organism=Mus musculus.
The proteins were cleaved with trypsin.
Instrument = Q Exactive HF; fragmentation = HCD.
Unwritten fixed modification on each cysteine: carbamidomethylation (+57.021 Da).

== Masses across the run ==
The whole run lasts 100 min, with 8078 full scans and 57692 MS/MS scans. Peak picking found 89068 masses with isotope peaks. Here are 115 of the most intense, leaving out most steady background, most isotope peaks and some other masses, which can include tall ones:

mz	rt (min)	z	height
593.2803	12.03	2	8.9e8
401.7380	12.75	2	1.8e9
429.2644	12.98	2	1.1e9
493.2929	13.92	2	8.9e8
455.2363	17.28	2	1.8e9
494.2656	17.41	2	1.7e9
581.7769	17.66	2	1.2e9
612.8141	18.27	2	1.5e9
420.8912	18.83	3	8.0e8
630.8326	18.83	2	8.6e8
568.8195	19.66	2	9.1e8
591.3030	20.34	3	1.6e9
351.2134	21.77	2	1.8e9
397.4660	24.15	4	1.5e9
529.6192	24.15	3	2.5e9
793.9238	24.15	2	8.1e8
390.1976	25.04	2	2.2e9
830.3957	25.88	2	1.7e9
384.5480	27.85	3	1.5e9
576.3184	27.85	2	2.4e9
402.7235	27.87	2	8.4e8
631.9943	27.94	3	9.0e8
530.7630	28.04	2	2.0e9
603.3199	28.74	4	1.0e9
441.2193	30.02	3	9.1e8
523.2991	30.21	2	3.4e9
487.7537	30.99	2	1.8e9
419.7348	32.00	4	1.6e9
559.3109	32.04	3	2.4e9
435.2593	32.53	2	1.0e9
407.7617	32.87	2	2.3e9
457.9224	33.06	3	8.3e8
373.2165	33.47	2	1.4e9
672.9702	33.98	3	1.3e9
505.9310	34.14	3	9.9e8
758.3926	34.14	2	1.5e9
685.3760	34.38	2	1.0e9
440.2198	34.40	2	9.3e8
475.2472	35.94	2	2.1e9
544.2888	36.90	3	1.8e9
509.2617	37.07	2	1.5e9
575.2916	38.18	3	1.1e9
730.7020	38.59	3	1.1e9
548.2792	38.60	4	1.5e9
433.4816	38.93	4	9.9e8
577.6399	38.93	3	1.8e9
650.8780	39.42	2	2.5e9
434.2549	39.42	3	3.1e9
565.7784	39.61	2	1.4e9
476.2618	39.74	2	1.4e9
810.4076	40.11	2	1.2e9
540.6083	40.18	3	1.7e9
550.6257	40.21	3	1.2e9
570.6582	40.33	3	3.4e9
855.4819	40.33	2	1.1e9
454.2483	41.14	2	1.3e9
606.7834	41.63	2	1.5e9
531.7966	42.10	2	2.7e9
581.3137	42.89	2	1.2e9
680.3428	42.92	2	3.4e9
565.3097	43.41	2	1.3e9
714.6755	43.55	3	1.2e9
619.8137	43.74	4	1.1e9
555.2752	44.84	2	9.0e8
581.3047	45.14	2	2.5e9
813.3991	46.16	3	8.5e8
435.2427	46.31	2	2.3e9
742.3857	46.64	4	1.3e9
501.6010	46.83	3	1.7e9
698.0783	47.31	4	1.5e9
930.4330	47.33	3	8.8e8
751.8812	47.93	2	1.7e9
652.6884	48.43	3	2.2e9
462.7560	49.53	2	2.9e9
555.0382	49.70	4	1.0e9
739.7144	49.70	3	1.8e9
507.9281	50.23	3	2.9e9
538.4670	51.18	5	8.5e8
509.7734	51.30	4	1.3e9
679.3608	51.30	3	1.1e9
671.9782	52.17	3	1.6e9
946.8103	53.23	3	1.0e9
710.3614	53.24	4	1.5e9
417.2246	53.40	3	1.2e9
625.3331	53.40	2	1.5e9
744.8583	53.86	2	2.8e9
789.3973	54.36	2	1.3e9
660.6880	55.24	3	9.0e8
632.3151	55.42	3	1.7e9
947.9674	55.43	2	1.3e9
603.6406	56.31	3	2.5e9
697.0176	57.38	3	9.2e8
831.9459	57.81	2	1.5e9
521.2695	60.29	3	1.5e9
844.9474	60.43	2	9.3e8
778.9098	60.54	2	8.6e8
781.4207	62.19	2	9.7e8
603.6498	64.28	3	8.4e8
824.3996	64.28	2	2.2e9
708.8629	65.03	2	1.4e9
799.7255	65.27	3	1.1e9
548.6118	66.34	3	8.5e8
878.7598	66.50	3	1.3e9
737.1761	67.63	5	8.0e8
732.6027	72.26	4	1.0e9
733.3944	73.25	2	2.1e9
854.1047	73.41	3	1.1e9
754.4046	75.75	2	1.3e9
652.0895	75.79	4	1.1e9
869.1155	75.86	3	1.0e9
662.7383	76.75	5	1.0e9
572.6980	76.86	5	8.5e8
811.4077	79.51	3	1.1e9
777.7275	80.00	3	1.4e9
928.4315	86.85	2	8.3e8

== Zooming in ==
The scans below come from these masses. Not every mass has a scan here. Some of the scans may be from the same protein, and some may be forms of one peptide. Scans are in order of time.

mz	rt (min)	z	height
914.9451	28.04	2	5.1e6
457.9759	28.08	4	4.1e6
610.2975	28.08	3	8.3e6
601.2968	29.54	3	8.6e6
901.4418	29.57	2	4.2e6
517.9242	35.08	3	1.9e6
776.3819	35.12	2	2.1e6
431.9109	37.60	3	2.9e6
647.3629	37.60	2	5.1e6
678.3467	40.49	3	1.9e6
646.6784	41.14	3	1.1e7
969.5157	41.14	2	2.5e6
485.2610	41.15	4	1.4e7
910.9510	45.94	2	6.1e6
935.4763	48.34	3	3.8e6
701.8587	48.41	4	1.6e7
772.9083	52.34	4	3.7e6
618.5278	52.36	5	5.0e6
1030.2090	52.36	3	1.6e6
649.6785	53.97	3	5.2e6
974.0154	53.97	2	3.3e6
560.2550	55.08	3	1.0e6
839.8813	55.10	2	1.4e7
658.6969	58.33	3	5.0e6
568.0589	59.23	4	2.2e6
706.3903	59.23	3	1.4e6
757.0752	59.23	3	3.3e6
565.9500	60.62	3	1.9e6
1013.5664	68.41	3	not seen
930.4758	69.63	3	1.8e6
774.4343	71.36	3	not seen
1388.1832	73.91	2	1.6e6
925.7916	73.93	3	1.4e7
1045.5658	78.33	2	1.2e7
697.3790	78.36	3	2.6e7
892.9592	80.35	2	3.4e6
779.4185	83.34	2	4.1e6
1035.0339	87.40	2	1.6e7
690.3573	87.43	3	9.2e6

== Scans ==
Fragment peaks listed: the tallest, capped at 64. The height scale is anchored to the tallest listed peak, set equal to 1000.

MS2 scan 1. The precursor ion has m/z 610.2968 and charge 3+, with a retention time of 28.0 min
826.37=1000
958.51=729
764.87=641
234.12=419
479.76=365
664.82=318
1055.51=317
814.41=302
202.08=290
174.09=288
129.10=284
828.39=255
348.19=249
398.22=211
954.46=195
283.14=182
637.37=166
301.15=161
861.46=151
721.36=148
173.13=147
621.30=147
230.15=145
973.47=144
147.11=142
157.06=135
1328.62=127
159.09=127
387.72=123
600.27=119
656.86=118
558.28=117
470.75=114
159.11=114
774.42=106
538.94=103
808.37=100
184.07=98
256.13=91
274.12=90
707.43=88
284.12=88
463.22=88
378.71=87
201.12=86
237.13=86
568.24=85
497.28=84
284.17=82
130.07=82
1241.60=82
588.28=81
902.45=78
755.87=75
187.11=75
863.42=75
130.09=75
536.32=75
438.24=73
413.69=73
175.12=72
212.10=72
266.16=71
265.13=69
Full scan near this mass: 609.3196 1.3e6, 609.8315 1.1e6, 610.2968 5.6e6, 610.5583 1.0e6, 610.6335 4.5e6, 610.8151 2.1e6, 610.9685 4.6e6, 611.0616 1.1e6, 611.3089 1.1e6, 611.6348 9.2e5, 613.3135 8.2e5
Fragment assignments:
147.11  y1+
348.19  y4+
463.22  y5+
600.27  y6+
826.37  y8+
413.69  y8++
954.46  y9+
1055.51  y10+
1241.60  y11+
621.30  y11++
1328.62  y12+
664.82  y12++
721.36  y13++
764.87  y14++
814.41  y15++
202.08  b2+
301.15  b3+
129.10  y1-H2O+
130.09  y1-NH3+
755.87  y14-H2O++
184.07  b2-H2O+
283.14  b3-H2O+
284.12  b3-NH3+
174.09  a2+
159.11  internal SV-CO
173.13  internal SL-CO
187.11  internal SV
201.12  internal SL
230.15  internal TK
159.09  imm. W
Leading candidate: NSVSLSWTKPEHDGGSK, 0.99
Protein: Titin (Ttn, A2ASS6)

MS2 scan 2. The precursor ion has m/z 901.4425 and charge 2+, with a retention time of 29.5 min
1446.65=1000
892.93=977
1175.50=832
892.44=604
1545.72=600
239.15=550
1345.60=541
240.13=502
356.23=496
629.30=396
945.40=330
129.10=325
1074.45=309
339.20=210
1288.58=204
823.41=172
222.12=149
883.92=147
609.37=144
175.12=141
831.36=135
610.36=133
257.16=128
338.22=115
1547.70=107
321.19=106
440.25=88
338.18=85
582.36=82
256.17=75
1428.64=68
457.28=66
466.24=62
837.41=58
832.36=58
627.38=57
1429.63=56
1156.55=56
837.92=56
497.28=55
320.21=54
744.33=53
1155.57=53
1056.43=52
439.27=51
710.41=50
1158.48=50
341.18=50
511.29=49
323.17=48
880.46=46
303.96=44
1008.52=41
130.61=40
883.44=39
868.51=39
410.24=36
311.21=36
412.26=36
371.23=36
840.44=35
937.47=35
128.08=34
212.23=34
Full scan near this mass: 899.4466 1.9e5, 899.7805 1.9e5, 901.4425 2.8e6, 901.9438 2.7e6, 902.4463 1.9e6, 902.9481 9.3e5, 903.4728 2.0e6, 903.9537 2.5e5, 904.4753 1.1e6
Fragment assignments:
175.12  y1+
338.18  y2+
466.24  y3+
629.30  y4+
744.33  y5+
831.36  y6+
945.40  y7+
1074.45  y8+
1175.50  y9+
1288.58  y10+
1345.60  y11+
1446.65  y12+
1545.72  y13+
837.41  y14++
257.16  b2+
356.23  b3+
457.28  b4+
627.38  b6+
1056.43  y8-H2O+
1428.64  y12-H2O+
1429.63  y12-NH3+
239.15  b2-H2O+
240.13  b2-NH3+
338.22  b3-H2O+
339.20  b3-NH3+
439.27  b4-H2O+
440.25  b4-NH3+
497.28  b5-NH3+
609.37  b6-H2O+
610.36  b6-NH3+
710.41  b7-H2O+
840.44  b8-NH3+
1155.57  b11-H2O+
1156.55  b11-NH3+
892.44  parent-H2O++
892.93  parent-NH3++
371.23  internal VTGL
Leading candidate: QKVTGLTENSDYQYR, 0.99
Protein: Titin (Ttn, A2ASS6)

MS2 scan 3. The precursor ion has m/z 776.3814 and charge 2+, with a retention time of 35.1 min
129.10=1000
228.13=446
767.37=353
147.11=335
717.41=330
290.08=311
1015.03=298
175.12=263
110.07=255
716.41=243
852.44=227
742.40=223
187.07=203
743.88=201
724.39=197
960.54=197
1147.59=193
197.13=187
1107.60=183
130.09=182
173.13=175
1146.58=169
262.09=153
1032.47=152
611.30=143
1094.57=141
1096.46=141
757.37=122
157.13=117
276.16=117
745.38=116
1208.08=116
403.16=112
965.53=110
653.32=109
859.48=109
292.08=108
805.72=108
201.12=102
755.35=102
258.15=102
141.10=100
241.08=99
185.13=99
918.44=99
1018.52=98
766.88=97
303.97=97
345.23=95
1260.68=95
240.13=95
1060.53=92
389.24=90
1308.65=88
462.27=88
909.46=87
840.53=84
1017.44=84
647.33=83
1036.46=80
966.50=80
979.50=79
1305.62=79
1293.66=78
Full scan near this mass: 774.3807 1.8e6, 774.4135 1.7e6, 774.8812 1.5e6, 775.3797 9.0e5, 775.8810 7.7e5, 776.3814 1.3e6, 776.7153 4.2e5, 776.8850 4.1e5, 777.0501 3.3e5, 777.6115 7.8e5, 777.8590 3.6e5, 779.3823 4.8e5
Fragment assignments:
147.11  y1+
276.16  y2+
389.24  y3+
859.48  y7+
960.54  y8+
1107.60  y9+
1293.66  y11+
647.33  y11++
129.10  y1-H2O+
130.09  y1-NH3+
258.15  y2-H2O+
241.08  b2-H2O+
1017.44  b9-H2O+
767.37  parent-H2O++
Leading candidate: EEGEFTDKVQIEK, 0.99
Protein: Titin (Ttn, A2ASS6)

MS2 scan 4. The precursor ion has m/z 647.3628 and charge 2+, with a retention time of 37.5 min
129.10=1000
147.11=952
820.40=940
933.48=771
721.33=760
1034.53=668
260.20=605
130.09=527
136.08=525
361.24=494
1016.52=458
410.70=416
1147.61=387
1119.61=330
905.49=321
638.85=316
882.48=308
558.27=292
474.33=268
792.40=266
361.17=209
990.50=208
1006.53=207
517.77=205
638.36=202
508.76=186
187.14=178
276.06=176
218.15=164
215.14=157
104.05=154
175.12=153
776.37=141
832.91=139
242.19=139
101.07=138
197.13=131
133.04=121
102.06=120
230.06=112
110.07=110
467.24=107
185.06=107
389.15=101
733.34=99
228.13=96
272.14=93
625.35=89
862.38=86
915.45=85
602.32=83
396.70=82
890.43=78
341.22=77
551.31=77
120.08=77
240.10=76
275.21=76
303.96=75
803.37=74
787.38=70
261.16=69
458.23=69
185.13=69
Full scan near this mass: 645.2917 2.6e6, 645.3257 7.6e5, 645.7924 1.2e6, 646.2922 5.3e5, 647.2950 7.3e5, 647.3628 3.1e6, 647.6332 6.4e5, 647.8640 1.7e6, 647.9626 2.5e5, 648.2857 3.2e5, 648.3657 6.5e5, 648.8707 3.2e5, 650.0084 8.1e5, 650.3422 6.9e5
Fragment assignments:
147.11  y1+
260.20  y2+
361.24  y3+
474.33  y4+
272.14  b2+
558.27  b5+
721.33  b6+
361.17  b6++
820.40  b7+
410.70  b7++
933.48  b8+
467.24  b8++
1034.53  b9+
517.77  b9++
1147.61  b10+
129.10  y1-H2O+
130.09  y1-NH3+
242.19  y2-H2O+
1119.61  y10-H2O+
803.37  b7-NH3+
1016.52  b9-H2O+
508.76  b9-H2O++
792.40  a7+
905.49  a8+
1006.53  a9+
638.36  parent-H2O++
638.85  parent-NH3++
187.14  internal LT-CO
197.13  internal LT-H2O
215.14  internal LT
101.07  imm. Q
136.08  imm. Y
Leading candidate: RDTGQYVLTLK, 0.99
Protein: Titin (Ttn, A2ASS6)

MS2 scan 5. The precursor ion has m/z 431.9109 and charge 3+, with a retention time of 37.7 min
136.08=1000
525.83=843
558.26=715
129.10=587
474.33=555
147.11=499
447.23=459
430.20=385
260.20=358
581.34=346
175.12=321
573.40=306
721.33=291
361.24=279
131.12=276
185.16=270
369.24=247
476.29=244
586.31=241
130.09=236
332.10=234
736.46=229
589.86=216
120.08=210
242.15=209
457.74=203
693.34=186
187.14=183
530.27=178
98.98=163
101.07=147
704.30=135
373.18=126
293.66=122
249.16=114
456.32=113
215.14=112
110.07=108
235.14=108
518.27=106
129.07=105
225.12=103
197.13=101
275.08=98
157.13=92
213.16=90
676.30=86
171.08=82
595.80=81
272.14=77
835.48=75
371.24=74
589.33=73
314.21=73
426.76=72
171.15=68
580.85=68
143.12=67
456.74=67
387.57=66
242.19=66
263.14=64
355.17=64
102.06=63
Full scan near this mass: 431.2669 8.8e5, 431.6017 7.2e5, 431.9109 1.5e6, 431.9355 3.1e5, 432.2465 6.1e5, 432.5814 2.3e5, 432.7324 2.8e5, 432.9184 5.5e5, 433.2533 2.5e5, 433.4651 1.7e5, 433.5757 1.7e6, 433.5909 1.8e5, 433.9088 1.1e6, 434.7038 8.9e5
The same neutral mass as scan 4, at another charge and at about the same time. Shared peaks include scan 4's b2+, b5+, b6+, y1+, y2+, y3+ and y4+.
Fragment assignments:
147.11  y1+
260.20  y2+
361.24  y3+
474.33  y4+
573.40  y5+
736.46  y6+
272.14  b2+
373.18  b3+
430.20  b4+
558.26  b5+
721.33  b6+
129.10  y1-H2O+
130.09  y1-NH3+
242.19  y2-H2O+
456.32  y4-H2O+
355.17  b3-H2O+
704.30  b6-NH3+
530.27  a5+
693.34  a6+
314.21  internal VLT
101.07  imm. Q
136.08  imm. Y
Leading candidate: RDTGQYVLTLK, 0.99
Protein: Titin (Ttn, A2ASS6)

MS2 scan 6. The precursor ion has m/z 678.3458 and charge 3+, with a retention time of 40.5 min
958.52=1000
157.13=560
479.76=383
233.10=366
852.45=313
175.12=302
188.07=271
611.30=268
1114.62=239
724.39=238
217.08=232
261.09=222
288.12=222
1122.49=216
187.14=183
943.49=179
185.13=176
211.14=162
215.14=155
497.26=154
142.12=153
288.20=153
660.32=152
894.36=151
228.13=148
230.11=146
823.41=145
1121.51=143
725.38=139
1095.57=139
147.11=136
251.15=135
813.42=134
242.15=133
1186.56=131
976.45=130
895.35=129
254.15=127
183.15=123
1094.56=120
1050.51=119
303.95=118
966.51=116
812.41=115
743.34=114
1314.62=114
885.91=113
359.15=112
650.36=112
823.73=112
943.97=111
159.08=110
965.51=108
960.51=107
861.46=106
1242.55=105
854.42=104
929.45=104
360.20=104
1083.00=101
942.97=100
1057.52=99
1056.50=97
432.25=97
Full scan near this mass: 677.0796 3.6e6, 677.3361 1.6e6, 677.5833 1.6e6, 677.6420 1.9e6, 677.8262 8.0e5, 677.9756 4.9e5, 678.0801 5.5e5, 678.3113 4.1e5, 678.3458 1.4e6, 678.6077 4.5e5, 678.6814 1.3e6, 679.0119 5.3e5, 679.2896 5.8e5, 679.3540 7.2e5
Fragment assignments:
147.11  y1+
432.25  y4+
861.46  y8+
958.52  y9+
479.76  y9++
1114.62  y11+
976.45  b10+
943.97  b19++
885.91  b18-NH3++
254.15  internal GVP
Leading candidate: VSGENEFGVGVPAETKEGVK, 0.90
Protein: Titin (Ttn, A2ASS6)

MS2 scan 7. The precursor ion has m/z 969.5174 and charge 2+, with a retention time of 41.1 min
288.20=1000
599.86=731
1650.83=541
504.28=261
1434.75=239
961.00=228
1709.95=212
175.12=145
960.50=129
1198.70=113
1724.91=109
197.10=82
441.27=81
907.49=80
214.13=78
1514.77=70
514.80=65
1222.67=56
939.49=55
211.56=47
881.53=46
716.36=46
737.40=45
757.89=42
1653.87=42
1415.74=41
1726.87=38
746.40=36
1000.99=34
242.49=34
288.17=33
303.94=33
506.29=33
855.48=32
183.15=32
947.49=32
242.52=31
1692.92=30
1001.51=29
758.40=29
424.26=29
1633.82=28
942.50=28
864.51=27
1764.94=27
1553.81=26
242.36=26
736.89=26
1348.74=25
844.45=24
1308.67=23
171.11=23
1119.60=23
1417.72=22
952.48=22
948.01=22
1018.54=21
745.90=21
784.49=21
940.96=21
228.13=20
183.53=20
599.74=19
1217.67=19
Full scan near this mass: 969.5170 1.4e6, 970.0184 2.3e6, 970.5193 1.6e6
Fragment assignments:
175.12  y1+
288.20  y2+
504.28  y4+
716.36  y6+
844.45  y7+
1417.72  y12+
1514.77  y13+
757.89  y13++
1724.91  y15+
214.13  b2+
424.26  b4+
1222.67  b11+
1434.75  b13+
1650.83  b15+
197.10  b2-NH3+
1633.82  b15-NH3+
960.50  parent-H2O++
961.00  parent-NH3++
Leading candidate: GRPIPNVSWSKPDTDLR, 0.99
Protein: Titin (Ttn, A2ASS6)

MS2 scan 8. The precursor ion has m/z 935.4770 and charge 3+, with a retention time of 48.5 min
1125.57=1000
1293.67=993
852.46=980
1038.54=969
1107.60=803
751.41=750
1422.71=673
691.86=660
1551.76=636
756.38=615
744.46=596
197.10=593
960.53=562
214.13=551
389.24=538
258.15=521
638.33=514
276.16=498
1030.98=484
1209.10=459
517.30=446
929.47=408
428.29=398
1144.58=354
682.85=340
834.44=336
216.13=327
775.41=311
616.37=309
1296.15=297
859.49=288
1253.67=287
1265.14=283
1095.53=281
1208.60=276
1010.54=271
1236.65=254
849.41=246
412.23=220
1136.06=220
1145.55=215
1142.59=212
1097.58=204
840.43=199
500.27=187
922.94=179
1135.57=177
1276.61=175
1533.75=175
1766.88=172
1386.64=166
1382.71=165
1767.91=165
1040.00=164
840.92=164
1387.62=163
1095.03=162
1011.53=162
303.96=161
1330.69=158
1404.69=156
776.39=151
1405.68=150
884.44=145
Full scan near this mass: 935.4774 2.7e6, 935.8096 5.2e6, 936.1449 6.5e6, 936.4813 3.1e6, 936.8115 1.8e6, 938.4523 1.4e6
Compared with scan 3, this peptide measures about 1252.66 Da heavier. Shared peaks include that scan's y2+, y3+, y7+, y8+, y9+ and y11+.
Fragment assignments:
276.16  y2+
389.24  y3+
517.30  y4+
616.37  y5+
744.46  y6+
859.49  y7+
960.53  y8+
1107.60  y9+
1236.65  y10+
1293.67  y11+
1422.71  y12+
1551.76  y13+
776.39  y13++
840.43  y14++
1766.88  y15+
1296.15  y22++
214.13  b2+
412.23  b4+
638.33  b6+
751.41  b7+
852.46  b8+
1038.54  b9+
1125.57  b10+
1253.67  b11+
1382.71  b12+
691.86  b12++
756.38  b13++
849.41  b15++
922.94  b16++
1030.98  b18++
1095.03  b19++
1208.60  b21++
1265.14  b22++
258.15  y2-H2O+
500.27  y4-NH3+
1404.69  y12-H2O+
1405.68  y12-NH3+
1533.75  y13-H2O+
197.10  b2-NH3+
834.44  b8-H2O+
682.85  b12-H2O++
1135.57  b20-H2O++
1136.06  b20-NH3++
1010.54  a9+
1097.58  a10+
929.47  parent-H2O+++
216.13  internal SK
1095.53  b19++ 13C
1209.10  b21++ 13C
Leading candidate: GRPTPEITWSKEEGEFTDKVQIEK, 0.99
Protein: Titin (Ttn, A2ASS6)

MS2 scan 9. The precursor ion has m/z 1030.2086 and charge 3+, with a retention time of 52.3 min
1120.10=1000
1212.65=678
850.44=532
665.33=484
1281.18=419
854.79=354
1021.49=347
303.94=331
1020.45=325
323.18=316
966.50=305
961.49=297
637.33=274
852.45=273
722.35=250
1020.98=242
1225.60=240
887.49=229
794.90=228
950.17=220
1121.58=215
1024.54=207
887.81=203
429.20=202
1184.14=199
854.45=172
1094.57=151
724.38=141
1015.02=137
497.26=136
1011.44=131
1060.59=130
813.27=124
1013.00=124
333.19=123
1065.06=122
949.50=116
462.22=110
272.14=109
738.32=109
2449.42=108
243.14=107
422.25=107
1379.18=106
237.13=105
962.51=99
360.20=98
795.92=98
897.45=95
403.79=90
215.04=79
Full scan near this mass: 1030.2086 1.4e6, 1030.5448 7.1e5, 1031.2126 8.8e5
Fragment assignments:
333.19  y3+
462.22  y4+
961.49  y8+
794.90  y13++
966.50  y16++
1015.02  y17++
1120.10  y19++
1184.14  y20++
1212.65  y21++
1281.18  y22++
949.50  y25+++
243.14  b2+
429.20  b4+
665.33  b6+
722.35  b7+
850.44  b8+
1060.59  b10+
1024.54  parent-NH3+++
237.13  internal VH
323.18  internal HGK
422.25  internal VHGK
Leading candidate: LEADVHGKPLPTIEWLRGDKEIEESAR, 0.90
Protein: Titin (Ttn, A2ASS6)

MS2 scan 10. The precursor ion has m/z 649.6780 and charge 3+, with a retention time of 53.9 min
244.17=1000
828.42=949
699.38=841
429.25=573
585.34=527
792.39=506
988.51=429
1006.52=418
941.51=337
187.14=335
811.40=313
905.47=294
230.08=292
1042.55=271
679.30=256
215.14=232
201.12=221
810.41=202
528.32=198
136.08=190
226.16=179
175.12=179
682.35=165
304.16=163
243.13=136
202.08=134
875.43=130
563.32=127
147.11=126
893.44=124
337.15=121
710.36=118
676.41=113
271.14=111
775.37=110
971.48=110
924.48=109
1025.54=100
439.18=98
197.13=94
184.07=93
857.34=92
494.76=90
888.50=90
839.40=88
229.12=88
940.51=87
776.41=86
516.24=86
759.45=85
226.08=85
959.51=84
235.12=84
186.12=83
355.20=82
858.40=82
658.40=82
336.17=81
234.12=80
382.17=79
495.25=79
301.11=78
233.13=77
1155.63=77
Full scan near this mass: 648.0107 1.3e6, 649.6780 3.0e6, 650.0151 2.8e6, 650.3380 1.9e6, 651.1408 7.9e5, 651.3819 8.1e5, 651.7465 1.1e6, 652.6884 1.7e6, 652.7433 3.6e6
Fragment assignments:
147.11  y1+
244.17  y2+
429.25  y4+
528.32  y5+
585.34  y6+
699.38  y7+
828.42  y8+
941.51  y9+
1042.55  y10+
1155.63  y11+
230.08  b2+
516.24  b5+
679.30  b6+
792.39  b7+
905.47  b8+
1006.52  b9+
710.36  b13++
226.16  y2-H2O+
682.35  y7-NH3+
810.41  y8-H2O+
811.40  y8-NH3+
924.48  y9-NH3+
1025.54  y10-NH3+
775.37  b7-NH3+
988.51  b9-H2O+
494.76  b9-H2O++
495.25  b9-NH3++
202.08  a2+
186.12  internal GK
187.14  internal LT-CO
197.13  internal LT-H2O
215.14  internal LT
243.13  internal IE
271.14  internal NGV
301.11  internal ENG
136.08  imm. Y
Leading candidate: NDTGKYILTIENGVGQPK, 0.99
Protein: Titin (Ttn, A2ASS6)

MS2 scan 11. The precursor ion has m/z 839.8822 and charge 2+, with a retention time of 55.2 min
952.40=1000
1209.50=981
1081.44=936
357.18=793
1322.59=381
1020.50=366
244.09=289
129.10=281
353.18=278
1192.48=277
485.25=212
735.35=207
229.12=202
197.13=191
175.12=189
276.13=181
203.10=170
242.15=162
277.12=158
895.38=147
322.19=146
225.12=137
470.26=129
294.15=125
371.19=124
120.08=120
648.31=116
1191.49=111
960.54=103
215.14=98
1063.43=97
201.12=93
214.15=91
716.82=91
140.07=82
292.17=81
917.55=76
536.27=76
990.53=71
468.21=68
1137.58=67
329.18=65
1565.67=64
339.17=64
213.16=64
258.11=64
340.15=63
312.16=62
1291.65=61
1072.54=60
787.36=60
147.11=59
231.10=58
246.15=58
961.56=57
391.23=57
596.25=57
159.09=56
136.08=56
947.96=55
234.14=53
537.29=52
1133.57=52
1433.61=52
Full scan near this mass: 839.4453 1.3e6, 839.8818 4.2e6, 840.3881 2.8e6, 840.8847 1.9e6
Fragment assignments:
175.12  y1+
322.19  y2+
485.25  y3+
648.31  y4+
735.35  y5+
895.38  y6+
952.40  y7+
1081.44  y8+
1209.50  y9+
1322.59  y10+
1565.67  y12+
229.12  b2+
357.18  b3+
470.26  b4+
1063.43  y8-H2O+
1191.49  y9-H2O+
1192.48  y9-NH3+
596.25  y9-H2O++
1433.61  y11-NH3+
716.82  y11-H2O++
339.17  b3-H2O+
340.15  b3-NH3+
201.12  a2+
329.18  a3+
214.15  internal QL-CO
242.15  internal QL
244.09  internal DQ
258.11  internal QE
353.18  internal LQE-H2O
371.19  internal LQE
120.08  imm. F
136.08  imm. Y
Leading candidate: IDQLQEGCSYYFR, 0.99
Protein: Titin (Ttn, A2ASS6)

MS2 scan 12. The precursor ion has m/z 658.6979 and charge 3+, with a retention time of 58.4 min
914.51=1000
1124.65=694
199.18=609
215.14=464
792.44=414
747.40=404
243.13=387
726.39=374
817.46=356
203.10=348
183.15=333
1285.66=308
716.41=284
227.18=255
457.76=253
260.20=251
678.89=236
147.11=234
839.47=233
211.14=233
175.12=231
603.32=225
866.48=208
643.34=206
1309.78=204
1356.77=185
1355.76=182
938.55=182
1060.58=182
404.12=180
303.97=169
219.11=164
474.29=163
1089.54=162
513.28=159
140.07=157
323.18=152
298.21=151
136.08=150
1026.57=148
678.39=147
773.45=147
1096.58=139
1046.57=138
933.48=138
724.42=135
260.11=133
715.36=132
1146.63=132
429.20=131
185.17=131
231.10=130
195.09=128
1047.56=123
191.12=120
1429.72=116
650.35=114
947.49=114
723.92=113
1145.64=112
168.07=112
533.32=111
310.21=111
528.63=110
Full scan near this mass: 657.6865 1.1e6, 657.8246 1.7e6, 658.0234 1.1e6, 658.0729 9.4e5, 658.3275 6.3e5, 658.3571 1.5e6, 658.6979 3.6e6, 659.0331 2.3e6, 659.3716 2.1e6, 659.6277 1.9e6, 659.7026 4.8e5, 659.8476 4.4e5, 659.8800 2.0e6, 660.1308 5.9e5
Compared with scan 9, this peptide measures about 1114.53 Da lighter. Recurring here: that scan's b2+, b4+ and b10+. Moved by the same mass, divided by the ion's charge: scan 9's y17++ to 457.76 (y7++ here), y22++ to 723.92 (y12++ here).
Fragment assignments:
175.12  y1+
474.29  y3+
603.32  y4+
716.41  y5+
817.46  y6+
914.51  y7+
457.76  y7++
1124.65  y9+
1309.78  y11+
723.92  y12++
773.45  y13++
866.48  y15++
243.13  b2+
429.20  b4+
947.49  b9+
1060.58  b10+
215.14  a2+
323.18  internal HGK
724.42  y12++ 13C
Leading candidate: LEADVHGKPLPTIEWLR, 0.99
Protein: Titin (Ttn, A2ASS6)

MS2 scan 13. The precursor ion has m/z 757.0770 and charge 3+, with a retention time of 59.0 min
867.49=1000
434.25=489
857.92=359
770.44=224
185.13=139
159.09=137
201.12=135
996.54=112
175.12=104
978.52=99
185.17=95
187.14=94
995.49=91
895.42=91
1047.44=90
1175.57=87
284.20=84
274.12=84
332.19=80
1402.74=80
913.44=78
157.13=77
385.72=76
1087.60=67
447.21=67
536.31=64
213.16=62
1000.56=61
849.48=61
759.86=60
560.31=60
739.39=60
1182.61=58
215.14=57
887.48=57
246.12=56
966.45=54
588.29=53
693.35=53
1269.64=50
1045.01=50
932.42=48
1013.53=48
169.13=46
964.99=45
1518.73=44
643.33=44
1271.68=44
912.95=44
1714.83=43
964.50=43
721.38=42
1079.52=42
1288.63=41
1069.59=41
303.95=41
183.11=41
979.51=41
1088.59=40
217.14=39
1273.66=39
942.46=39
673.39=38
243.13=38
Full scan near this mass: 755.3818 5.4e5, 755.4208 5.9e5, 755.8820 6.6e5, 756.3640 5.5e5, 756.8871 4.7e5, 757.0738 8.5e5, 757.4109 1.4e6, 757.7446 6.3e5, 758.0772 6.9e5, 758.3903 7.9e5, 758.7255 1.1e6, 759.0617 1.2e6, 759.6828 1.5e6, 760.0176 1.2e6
Fragment assignments:
332.19  y4+
447.21  y5+
560.31  y6+
673.39  y7+
770.44  y8+
385.72  y8++
867.49  y9+
434.25  y9++
996.54  y10+
1182.61  y11+
1269.64  y12+
887.48  b8+
1000.56  b9+
1087.60  b10+
1273.66  b11+
1402.74  b12+
849.48  y9-H2O+
978.52  y10-H2O+
979.51  y10-NH3+
1069.59  b10-H2O+
693.35  b12-NH3++
201.12  a2+
187.14  internal TL-CO
215.14  internal TL
246.12  internal SW-CO
274.12  internal SW
159.09  imm. W
Leading candidate: EVKKDSVTLSWEPPLIDGGAK, 0.99
Protein: Titin (Ttn, A2ASS6)

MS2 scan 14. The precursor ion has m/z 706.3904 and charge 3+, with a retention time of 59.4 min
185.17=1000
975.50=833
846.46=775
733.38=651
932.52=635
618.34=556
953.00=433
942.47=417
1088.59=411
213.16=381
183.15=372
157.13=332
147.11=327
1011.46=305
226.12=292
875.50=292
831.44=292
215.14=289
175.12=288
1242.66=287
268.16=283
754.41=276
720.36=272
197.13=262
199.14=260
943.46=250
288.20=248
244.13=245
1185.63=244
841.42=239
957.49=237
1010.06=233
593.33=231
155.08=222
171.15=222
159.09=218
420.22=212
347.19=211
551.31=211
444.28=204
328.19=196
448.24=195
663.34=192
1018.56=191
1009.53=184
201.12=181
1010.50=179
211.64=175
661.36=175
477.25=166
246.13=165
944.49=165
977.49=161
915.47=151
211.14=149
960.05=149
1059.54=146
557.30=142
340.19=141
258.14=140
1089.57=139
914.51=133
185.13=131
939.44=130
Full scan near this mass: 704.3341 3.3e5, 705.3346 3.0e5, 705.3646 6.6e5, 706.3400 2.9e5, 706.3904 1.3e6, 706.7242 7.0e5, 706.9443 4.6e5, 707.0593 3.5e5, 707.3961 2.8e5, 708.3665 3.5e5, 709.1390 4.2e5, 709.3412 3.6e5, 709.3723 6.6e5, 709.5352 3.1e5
Fragment assignments:
147.11  y1+
347.19  y3+
448.24  y4+
618.34  y6+
733.38  y7+
846.46  y8+
975.50  y9+
1088.59  y10+
1185.63  y11+
593.33  y11++
1242.66  y12+
754.41  y15++
831.44  y17++
953.00  y19++
213.16  b2+
328.19  b3+
875.50  b9+
932.52  b10+
258.14  y2-H2O+
957.49  y9-H2O+
944.49  y19-NH3++
268.16  b5-H2O++
914.51  b10-H2O+
185.17  a2+
155.08  internal PG
183.15  internal PL-CO
197.13  internal LT-H2O
211.14  internal PL
215.14  internal LT
226.12  internal PAG
244.13  internal DK
340.19  internal PLE
420.22  internal PGPPA
477.25  internal PGPPAG
Leading candidate: VLDKPGPPAGPLEIN(+0.98)GLTAEK, 0.99
Protein: Titin (Ttn, A2ASS6)

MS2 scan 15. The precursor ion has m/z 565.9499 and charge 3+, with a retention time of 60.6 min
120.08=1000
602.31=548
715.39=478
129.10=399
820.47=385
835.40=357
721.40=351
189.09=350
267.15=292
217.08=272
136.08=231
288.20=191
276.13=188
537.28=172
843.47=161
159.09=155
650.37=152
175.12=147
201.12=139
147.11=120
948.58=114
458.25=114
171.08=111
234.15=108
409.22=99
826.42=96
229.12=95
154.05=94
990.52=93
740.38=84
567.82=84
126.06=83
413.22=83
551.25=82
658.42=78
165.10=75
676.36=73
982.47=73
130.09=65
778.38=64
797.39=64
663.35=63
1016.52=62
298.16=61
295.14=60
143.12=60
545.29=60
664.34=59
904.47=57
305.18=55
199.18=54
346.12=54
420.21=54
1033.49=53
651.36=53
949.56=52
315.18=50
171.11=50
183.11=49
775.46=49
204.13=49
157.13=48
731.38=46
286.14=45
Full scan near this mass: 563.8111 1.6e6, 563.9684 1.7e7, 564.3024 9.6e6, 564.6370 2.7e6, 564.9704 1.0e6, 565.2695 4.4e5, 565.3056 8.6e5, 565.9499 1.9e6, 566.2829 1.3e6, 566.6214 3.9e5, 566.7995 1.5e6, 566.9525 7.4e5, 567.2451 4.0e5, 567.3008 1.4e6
Fragment assignments:
175.12  y1+
409.22  y3+
537.28  y4+
650.37  y5+
721.40  y6+
820.47  y7+
948.58  y8+
567.82  y9++
740.38  y12++
217.08  b2+
346.12  b3+
731.38  y12-H2O++
189.09  a2+
120.08  imm. F
159.09  imm. W
Leading candidate: SEETDWKVAIQSFR, 0.99
Protein: Titin (Ttn, A2ASS6)
Further peaks fit a co-eluting peptide: AAFQLGSPWR (2+, m/z 566.80): y3+ 458.25, y5+ 602.31, y6+ 715.39, y8+ 990.52

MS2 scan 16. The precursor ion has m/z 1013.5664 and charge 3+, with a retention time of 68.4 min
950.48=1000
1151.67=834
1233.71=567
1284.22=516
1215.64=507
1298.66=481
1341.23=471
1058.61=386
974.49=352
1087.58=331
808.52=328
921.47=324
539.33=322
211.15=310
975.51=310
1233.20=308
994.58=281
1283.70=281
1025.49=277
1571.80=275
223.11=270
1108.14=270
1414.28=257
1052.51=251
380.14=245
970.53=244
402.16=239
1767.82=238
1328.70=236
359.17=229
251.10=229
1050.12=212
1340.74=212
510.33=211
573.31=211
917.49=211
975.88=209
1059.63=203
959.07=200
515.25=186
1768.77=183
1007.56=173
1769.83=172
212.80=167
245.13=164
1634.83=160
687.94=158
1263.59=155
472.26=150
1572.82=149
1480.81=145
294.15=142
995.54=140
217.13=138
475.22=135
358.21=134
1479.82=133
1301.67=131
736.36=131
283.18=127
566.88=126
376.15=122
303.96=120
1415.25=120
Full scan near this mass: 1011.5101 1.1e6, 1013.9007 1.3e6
Fragment assignments:
510.33  y9++
566.88  y10++
687.94  y12++
808.52  y14++
959.07  y17++
994.58  y18++
1058.61  y19++
1108.14  y20++
1151.67  y21++
1233.20  y22++
1283.70  y23++
1340.74  y24++
1414.28  y25++
211.15  b2+
358.21  b3+
472.26  b4+
573.31  b5+
736.36  b6+
1050.12  y19-NH3++
1007.56  parent-NH3+++
359.17  internal PFN
1233.71  y22++ 13C
1341.23  y24++ 13C
Leading candidate: LPFNTYSVQAGEDLKIEIPVIGRPRPK isolated at M+1, 0.99
Protein: Titin (Ttn, A2ASS6)

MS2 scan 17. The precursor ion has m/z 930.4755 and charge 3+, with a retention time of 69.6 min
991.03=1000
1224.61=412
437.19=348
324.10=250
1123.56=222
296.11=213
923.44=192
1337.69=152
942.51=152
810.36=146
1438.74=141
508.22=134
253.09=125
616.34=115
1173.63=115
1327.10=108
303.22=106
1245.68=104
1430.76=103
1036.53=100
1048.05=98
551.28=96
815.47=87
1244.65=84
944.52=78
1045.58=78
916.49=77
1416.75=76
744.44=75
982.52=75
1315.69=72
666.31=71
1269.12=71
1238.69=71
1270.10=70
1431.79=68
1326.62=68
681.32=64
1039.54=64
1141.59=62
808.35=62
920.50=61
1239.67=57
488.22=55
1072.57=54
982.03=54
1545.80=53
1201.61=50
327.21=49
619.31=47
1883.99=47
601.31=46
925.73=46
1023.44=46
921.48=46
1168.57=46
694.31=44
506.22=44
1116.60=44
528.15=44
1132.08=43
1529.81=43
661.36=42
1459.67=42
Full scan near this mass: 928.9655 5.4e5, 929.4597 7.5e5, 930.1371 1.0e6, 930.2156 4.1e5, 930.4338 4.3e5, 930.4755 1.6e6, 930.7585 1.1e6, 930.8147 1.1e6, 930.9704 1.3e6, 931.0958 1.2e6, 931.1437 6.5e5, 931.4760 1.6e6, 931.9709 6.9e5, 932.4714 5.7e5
Fragment assignments:
303.22  y2+
1045.58  y8+
1245.68  y10+
1430.76  y13+
1545.80  y14+
1883.99  y17+
942.51  y17++
991.03  y18++
1048.05  y19++
324.10  b2+
437.19  b3+
508.22  b4+
694.31  b5+
808.35  b6+
982.03  y18-H2O++
982.52  y18-NH3++
1039.54  y19-NH3++
1132.08  y20-H2O++
296.11  a2+
666.31  a5+
551.28  internal PPLQD
Leading candidate: CYLAWNPPLQDGGASISHYIIEKR isolated at M+1, 0.90
Protein: Titin (Ttn, A2ASS6)

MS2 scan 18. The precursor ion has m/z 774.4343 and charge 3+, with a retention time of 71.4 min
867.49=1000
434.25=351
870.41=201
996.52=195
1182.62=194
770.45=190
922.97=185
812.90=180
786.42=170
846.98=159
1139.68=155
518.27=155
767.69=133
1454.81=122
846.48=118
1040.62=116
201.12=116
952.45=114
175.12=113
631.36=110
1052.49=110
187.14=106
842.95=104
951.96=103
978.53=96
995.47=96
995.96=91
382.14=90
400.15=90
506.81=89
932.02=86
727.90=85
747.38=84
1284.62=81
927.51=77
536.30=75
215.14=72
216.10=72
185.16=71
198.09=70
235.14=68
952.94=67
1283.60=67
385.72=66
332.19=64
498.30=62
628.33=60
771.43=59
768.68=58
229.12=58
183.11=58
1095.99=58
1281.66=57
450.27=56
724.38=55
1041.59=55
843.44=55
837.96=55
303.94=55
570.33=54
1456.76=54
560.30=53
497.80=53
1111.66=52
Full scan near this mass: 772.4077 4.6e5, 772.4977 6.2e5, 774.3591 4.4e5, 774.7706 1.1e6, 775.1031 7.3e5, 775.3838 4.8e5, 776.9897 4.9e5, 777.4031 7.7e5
Fragment assignments:
332.19  y4+
560.30  y6+
770.45  y8+
385.72  y8++
867.49  y9+
434.25  y9++
996.52  y10+
1182.62  y11+
1281.66  y12+
229.12  b2+
628.33  b5+
927.51  b8+
1040.62  b9+
1139.68  b10+
570.33  b10++
1454.81  b12+
727.90  b12++
978.53  y10-H2O+
201.12  a2+
536.30  internal PPIID
Leading candidate: EVRKDSVLLVWEPPIIDGGAK, 0.99
Protein: Titin (Ttn, A2ASS6)

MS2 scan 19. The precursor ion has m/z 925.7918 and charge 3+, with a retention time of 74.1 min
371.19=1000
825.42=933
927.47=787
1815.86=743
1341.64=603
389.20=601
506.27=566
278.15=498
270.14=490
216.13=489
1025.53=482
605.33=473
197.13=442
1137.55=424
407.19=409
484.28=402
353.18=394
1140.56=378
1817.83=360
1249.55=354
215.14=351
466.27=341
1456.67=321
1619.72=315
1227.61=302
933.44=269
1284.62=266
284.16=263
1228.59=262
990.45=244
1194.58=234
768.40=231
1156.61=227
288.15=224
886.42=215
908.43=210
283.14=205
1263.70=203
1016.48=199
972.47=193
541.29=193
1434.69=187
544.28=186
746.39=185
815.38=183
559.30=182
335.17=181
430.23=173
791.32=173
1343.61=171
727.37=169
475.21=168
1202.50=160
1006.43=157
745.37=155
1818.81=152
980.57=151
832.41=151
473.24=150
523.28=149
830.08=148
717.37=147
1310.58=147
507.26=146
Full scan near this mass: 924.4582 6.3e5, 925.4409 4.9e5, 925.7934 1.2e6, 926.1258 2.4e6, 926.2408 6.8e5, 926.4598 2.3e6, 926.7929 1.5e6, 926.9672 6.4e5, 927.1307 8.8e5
Fragment assignments:
278.15  y2+
407.19  y3+
506.27  y4+
605.33  y5+
768.40  y6+
825.42  y7+
1025.53  y9+
1140.56  y10+
1227.61  y11+
1284.62  y12+
1341.64  y13+
1456.67  y14+
1619.72  y15+
1815.86  y17+
908.43  y17++
972.47  y18++
1137.55  y21++
830.08  y23+++
288.15  b3+
389.20  b4+
559.30  b6+
832.41  b8+
1156.61  b11+
746.39  b14++
270.14  b3-H2O+
371.19  b4-H2O+
484.28  b5-H2O+
541.29  b6-H2O+
727.37  b7-H2O+
197.13  internal PV
215.14  internal IT
216.13  internal SK
Leading candidate: SSITLGWSKPVYDGGSDVTGYVVEMK, 0.99
Protein: Titin (Ttn, A2ASS6)

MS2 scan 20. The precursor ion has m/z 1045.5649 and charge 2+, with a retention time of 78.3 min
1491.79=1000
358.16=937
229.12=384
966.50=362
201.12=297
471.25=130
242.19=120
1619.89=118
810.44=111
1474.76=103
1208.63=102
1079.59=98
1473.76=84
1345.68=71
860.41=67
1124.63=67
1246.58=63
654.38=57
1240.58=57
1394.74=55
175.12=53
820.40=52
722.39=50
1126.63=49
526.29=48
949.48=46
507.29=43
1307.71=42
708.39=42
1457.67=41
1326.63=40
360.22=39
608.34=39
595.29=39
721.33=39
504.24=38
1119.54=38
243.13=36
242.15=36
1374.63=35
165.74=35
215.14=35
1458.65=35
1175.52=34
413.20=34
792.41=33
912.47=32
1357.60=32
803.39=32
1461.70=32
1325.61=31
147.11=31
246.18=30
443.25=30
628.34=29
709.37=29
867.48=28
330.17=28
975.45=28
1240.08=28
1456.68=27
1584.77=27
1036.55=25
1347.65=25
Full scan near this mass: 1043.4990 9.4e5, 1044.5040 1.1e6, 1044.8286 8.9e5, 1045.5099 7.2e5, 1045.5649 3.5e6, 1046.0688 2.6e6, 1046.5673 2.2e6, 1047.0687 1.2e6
Fragment assignments:
147.11  y1+
246.18  y2+
360.22  y3+
507.29  y4+
608.34  y5+
722.39  y6+
966.50  y8+
1079.59  y9+
1208.63  y10+
1307.71  y11+
1394.74  y12+
1491.79  y13+
1619.89  y14+
810.44  y14++
229.12  b2+
358.16  b3+
471.25  b4+
1124.63  b10+
792.41  b14++
949.48  y8-NH3+
1473.76  y13-H2O+
1474.76  y13-NH3+
201.12  a2+
330.17  a3+
443.25  a4+
215.14  internal IE-CO
242.19  internal IK
243.13  internal IE
413.20  internal PSVE
526.29  internal PSVEL
721.33  internal PFNTFN
Leading candidate: DIEIKPSVELPFNTFNVK, 0.99
Protein: Titin (Ttn, A2ASS6)

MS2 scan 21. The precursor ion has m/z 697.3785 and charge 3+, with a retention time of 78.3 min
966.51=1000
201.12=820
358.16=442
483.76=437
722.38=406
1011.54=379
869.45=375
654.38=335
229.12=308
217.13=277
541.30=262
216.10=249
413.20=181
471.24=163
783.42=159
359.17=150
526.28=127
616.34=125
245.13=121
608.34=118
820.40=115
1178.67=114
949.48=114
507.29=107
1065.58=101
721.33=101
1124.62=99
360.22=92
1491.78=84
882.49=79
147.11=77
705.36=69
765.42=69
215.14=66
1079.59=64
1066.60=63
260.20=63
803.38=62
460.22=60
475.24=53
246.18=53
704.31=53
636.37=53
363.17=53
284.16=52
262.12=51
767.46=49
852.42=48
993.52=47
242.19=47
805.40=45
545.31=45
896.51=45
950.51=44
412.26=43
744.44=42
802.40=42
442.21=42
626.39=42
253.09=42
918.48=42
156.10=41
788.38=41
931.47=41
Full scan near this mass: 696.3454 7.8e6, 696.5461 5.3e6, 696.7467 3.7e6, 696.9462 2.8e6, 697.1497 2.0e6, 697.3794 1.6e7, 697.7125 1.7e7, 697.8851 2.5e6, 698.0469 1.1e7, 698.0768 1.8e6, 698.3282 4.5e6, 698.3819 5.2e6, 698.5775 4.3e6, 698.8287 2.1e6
Same neutral mass as scan 20, at another charge and at about the same time. The peaks in common include that scan's y2+, y3+, y4+, y5+, y6+, y8+, y9+ and y13+.
Fragment assignments:
147.11  y1+
246.18  y2+
360.22  y3+
507.29  y4+
608.34  y5+
722.38  y6+
869.45  y7+
966.51  y8+
483.76  y8++
1079.59  y9+
1491.78  y13+
229.12  b2+
358.16  b3+
471.24  b4+
783.42  b7+
882.49  b8+
1011.54  b9+
1124.62  b10+
705.36  y6-NH3+
852.42  y7-NH3+
949.48  y8-NH3+
475.24  y8-NH3++
993.52  b9-H2O+
201.12  a2+
216.10  internal NT
217.13  internal PF-CO
242.19  internal IK
245.13  internal PF
262.12  internal FN
284.16  internal PSV
359.17  internal PFN
363.17  internal FNT
412.26  internal KPSV
413.20  internal PSVE
526.28  internal PSVEL
721.33  internal PFNTFN
Leading candidate: DIEIKPSVELPFNTFNVK, 0.99
Protein: Titin (Ttn, A2ASS6)

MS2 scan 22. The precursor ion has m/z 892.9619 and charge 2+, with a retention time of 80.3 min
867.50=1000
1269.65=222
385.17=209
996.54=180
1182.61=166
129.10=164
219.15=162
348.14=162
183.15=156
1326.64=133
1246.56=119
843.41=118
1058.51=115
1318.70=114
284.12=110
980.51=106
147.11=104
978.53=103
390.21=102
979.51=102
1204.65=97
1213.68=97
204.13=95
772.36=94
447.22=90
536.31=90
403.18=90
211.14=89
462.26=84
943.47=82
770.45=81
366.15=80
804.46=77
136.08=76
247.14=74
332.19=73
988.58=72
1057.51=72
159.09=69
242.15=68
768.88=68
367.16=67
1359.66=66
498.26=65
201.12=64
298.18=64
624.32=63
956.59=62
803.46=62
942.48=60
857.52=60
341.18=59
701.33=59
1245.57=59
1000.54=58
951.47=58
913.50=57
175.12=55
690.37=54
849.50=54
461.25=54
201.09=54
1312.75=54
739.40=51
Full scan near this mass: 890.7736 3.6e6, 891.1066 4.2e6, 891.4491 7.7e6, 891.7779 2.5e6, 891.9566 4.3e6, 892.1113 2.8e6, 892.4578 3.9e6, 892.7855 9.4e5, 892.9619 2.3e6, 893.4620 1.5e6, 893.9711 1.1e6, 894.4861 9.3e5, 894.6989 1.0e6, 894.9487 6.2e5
Against scan 13, the neutral mass is about 484.30 Da lighter. Recurring here: scan 13's y4+, y5+, y8+, y9+, y10+, y11+ and y12+. Shifted by that mass: that scan's b8+ to 403.18 (b4+ here).
Fragment assignments:
147.11  y1+
332.19  y4+
447.22  y5+
770.45  y8+
867.50  y9+
996.54  y10+
1182.61  y11+
1269.65  y12+
403.18  b4+
129.10  y1-H2O+
201.12  y2-NH3+
978.53  y10-H2O+
979.51  y10-NH3+
284.12  b3-H2O+
385.17  b4-H2O+
498.26  b5-H2O+
183.15  internal PL-CO
211.14  internal PL
159.09  imm. W
980.51  y10-NH3+ 13C
Leading candidate: DSVTLSWEPPLIDGGAK, 0.99
Protein: Titin (Ttn, A2ASS6)

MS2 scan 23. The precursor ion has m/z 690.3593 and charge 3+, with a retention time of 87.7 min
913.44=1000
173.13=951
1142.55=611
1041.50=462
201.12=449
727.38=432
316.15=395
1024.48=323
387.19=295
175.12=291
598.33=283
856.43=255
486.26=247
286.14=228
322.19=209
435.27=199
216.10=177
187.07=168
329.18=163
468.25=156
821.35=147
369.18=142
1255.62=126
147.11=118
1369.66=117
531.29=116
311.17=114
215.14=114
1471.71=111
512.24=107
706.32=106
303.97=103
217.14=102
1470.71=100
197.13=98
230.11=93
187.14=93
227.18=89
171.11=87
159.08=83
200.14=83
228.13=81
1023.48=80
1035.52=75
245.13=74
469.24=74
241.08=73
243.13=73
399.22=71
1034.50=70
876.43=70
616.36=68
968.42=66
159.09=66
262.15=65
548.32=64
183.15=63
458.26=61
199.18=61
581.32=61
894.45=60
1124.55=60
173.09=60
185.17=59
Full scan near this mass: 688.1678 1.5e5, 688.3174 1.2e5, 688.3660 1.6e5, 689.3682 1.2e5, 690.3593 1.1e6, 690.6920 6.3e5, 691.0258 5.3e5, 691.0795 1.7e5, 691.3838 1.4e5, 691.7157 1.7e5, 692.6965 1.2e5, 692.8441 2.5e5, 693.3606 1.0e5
Fragment assignments:
175.12  y1+
322.19  y2+
435.27  y3+
598.33  y4+
727.38  y5+
913.44  y7+
1041.50  y8+
1142.55  y9+
1255.62  y10+
1470.71  y12+
201.12  b2+
316.15  b3+
387.19  b4+
486.26  b5+
1023.48  y8-H2O+
1024.48  y8-NH3+
369.18  b4-H2O+
468.25  b5-H2O+
581.32  b6-H2O+
173.13  a2+
458.26  a5+
159.08  internal DA-CO
171.11  internal AV
187.07  internal DA
187.14  internal IT-CO
197.13  internal IT-H2O
200.14  internal NL-CO
215.14  internal IT
216.10  internal TN
228.13  internal NL
230.11  internal TQ
286.14  internal DAV
311.17  internal ITN-H2O
329.18  internal ITN
399.22  internal LDAV
1471.71  y12+ 13C
Leading candidate: SLDAVITNLTQGEEYLFR, 0.99
Protein: Titin (Ttn, A2ASS6)

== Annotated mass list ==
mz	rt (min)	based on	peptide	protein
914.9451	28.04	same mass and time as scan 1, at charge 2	NSVSLSWTKPEHDGGSK	Ttn
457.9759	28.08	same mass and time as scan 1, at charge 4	NSVSLSWTKPEHDGGSK	Ttn
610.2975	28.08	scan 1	NSVSLSWTKPEHDGGSK	Ttn
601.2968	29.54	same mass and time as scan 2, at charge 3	QKVTGLTENSDYQYR	Ttn
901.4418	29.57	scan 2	QKVTGLTENSDYQYR	Ttn
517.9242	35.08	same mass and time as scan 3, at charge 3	EEGEFTDKVQIEK	Ttn
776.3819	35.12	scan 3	EEGEFTDKVQIEK	Ttn
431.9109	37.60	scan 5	RDTGQYVLTLK	Ttn
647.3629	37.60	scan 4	RDTGQYVLTLK	Ttn
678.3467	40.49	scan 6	VSGENEFGVGVPAETKEGVK	Ttn
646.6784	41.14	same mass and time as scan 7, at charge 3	GRPIPNVSWSKPDTDLR	Ttn
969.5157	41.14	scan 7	GRPIPNVSWSKPDTDLR	Ttn
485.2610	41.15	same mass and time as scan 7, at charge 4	GRPIPNVSWSKPDTDLR	Ttn
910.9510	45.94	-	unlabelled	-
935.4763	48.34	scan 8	GRPTPEITWSKEEGEFTDKVQIEK	Ttn
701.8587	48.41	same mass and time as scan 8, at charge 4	GRPTPEITWSKEEGEFTDKVQIEK	Ttn
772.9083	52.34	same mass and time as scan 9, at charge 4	LEADVHGKPLPTIEWLRGDKEIEESAR	Ttn
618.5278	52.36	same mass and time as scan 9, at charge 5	LEADVHGKPLPTIEWLRGDKEIEESAR	Ttn
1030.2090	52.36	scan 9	LEADVHGKPLPTIEWLRGDKEIEESAR	Ttn
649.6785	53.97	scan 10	NDTGKYILTIENGVGQPK	Ttn
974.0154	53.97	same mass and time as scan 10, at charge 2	NDTGKYILTIENGVGQPK	Ttn
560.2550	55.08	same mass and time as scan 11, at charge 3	IDQLQEGCSYYFR	Ttn
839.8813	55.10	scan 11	IDQLQEGCSYYFR	Ttn
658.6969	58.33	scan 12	LEADVHGKPLPTIEWLR	Ttn
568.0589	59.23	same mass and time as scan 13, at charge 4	EVKKDSVTLSWEPPLIDGGAK	Ttn
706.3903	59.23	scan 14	VLDKPGPPAGPLEIN(+0.98)GLTAEK	Ttn
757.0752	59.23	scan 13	EVKKDSVTLSWEPPLIDGGAK	Ttn
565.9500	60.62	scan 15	SEETDWKVAIQSFR	Ttn
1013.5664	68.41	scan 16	LPFNTYSVQAGEDLKIEIPVIGRPRPK isolated at M+1	Ttn
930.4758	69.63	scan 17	CYLAWNPPLQDGGASISHYIIEKR isolated at M+1	Ttn
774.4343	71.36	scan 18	EVRKDSVLLVWEPPIIDGGAK	Ttn
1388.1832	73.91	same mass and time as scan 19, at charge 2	SSITLGWSKPVYDGGSDVTGYVVEMK	Ttn
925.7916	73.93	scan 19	SSITLGWSKPVYDGGSDVTGYVVEMK	Ttn
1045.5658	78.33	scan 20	DIEIKPSVELPFNTFNVK	Ttn
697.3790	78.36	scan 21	DIEIKPSVELPFNTFNVK	Ttn
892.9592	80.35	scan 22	DSVTLSWEPPLIDGGAK	Ttn
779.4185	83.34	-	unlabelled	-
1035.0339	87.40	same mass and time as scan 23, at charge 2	SLDAVITNLTQGEEYLFR	Ttn
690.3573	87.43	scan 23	SLDAVITNLTQGEEYLFR	Ttn

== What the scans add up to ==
- Scans 1, 2, 3, 4, 5, 6, 7, 8, 9, 10, 11, 12, 13, 14, 15, 16, 17, 18, 19, 20, 21, 22 and 23: 21 peptides of Titin (Ttn, A2ASS6). These scans cover residues 24883-24895, 24934-24950, 24974-24991, 25434-25460, 25839-25862, 25915-25935, 26105-26131, 26608-26631, 26998-27018, 27179-27196, 27644-27654, 27668-27688, 27914-27927, 28001-28017, 28140-28159, 28914-28928, 28970-28995 and 29126-29143 of its 35213 residues.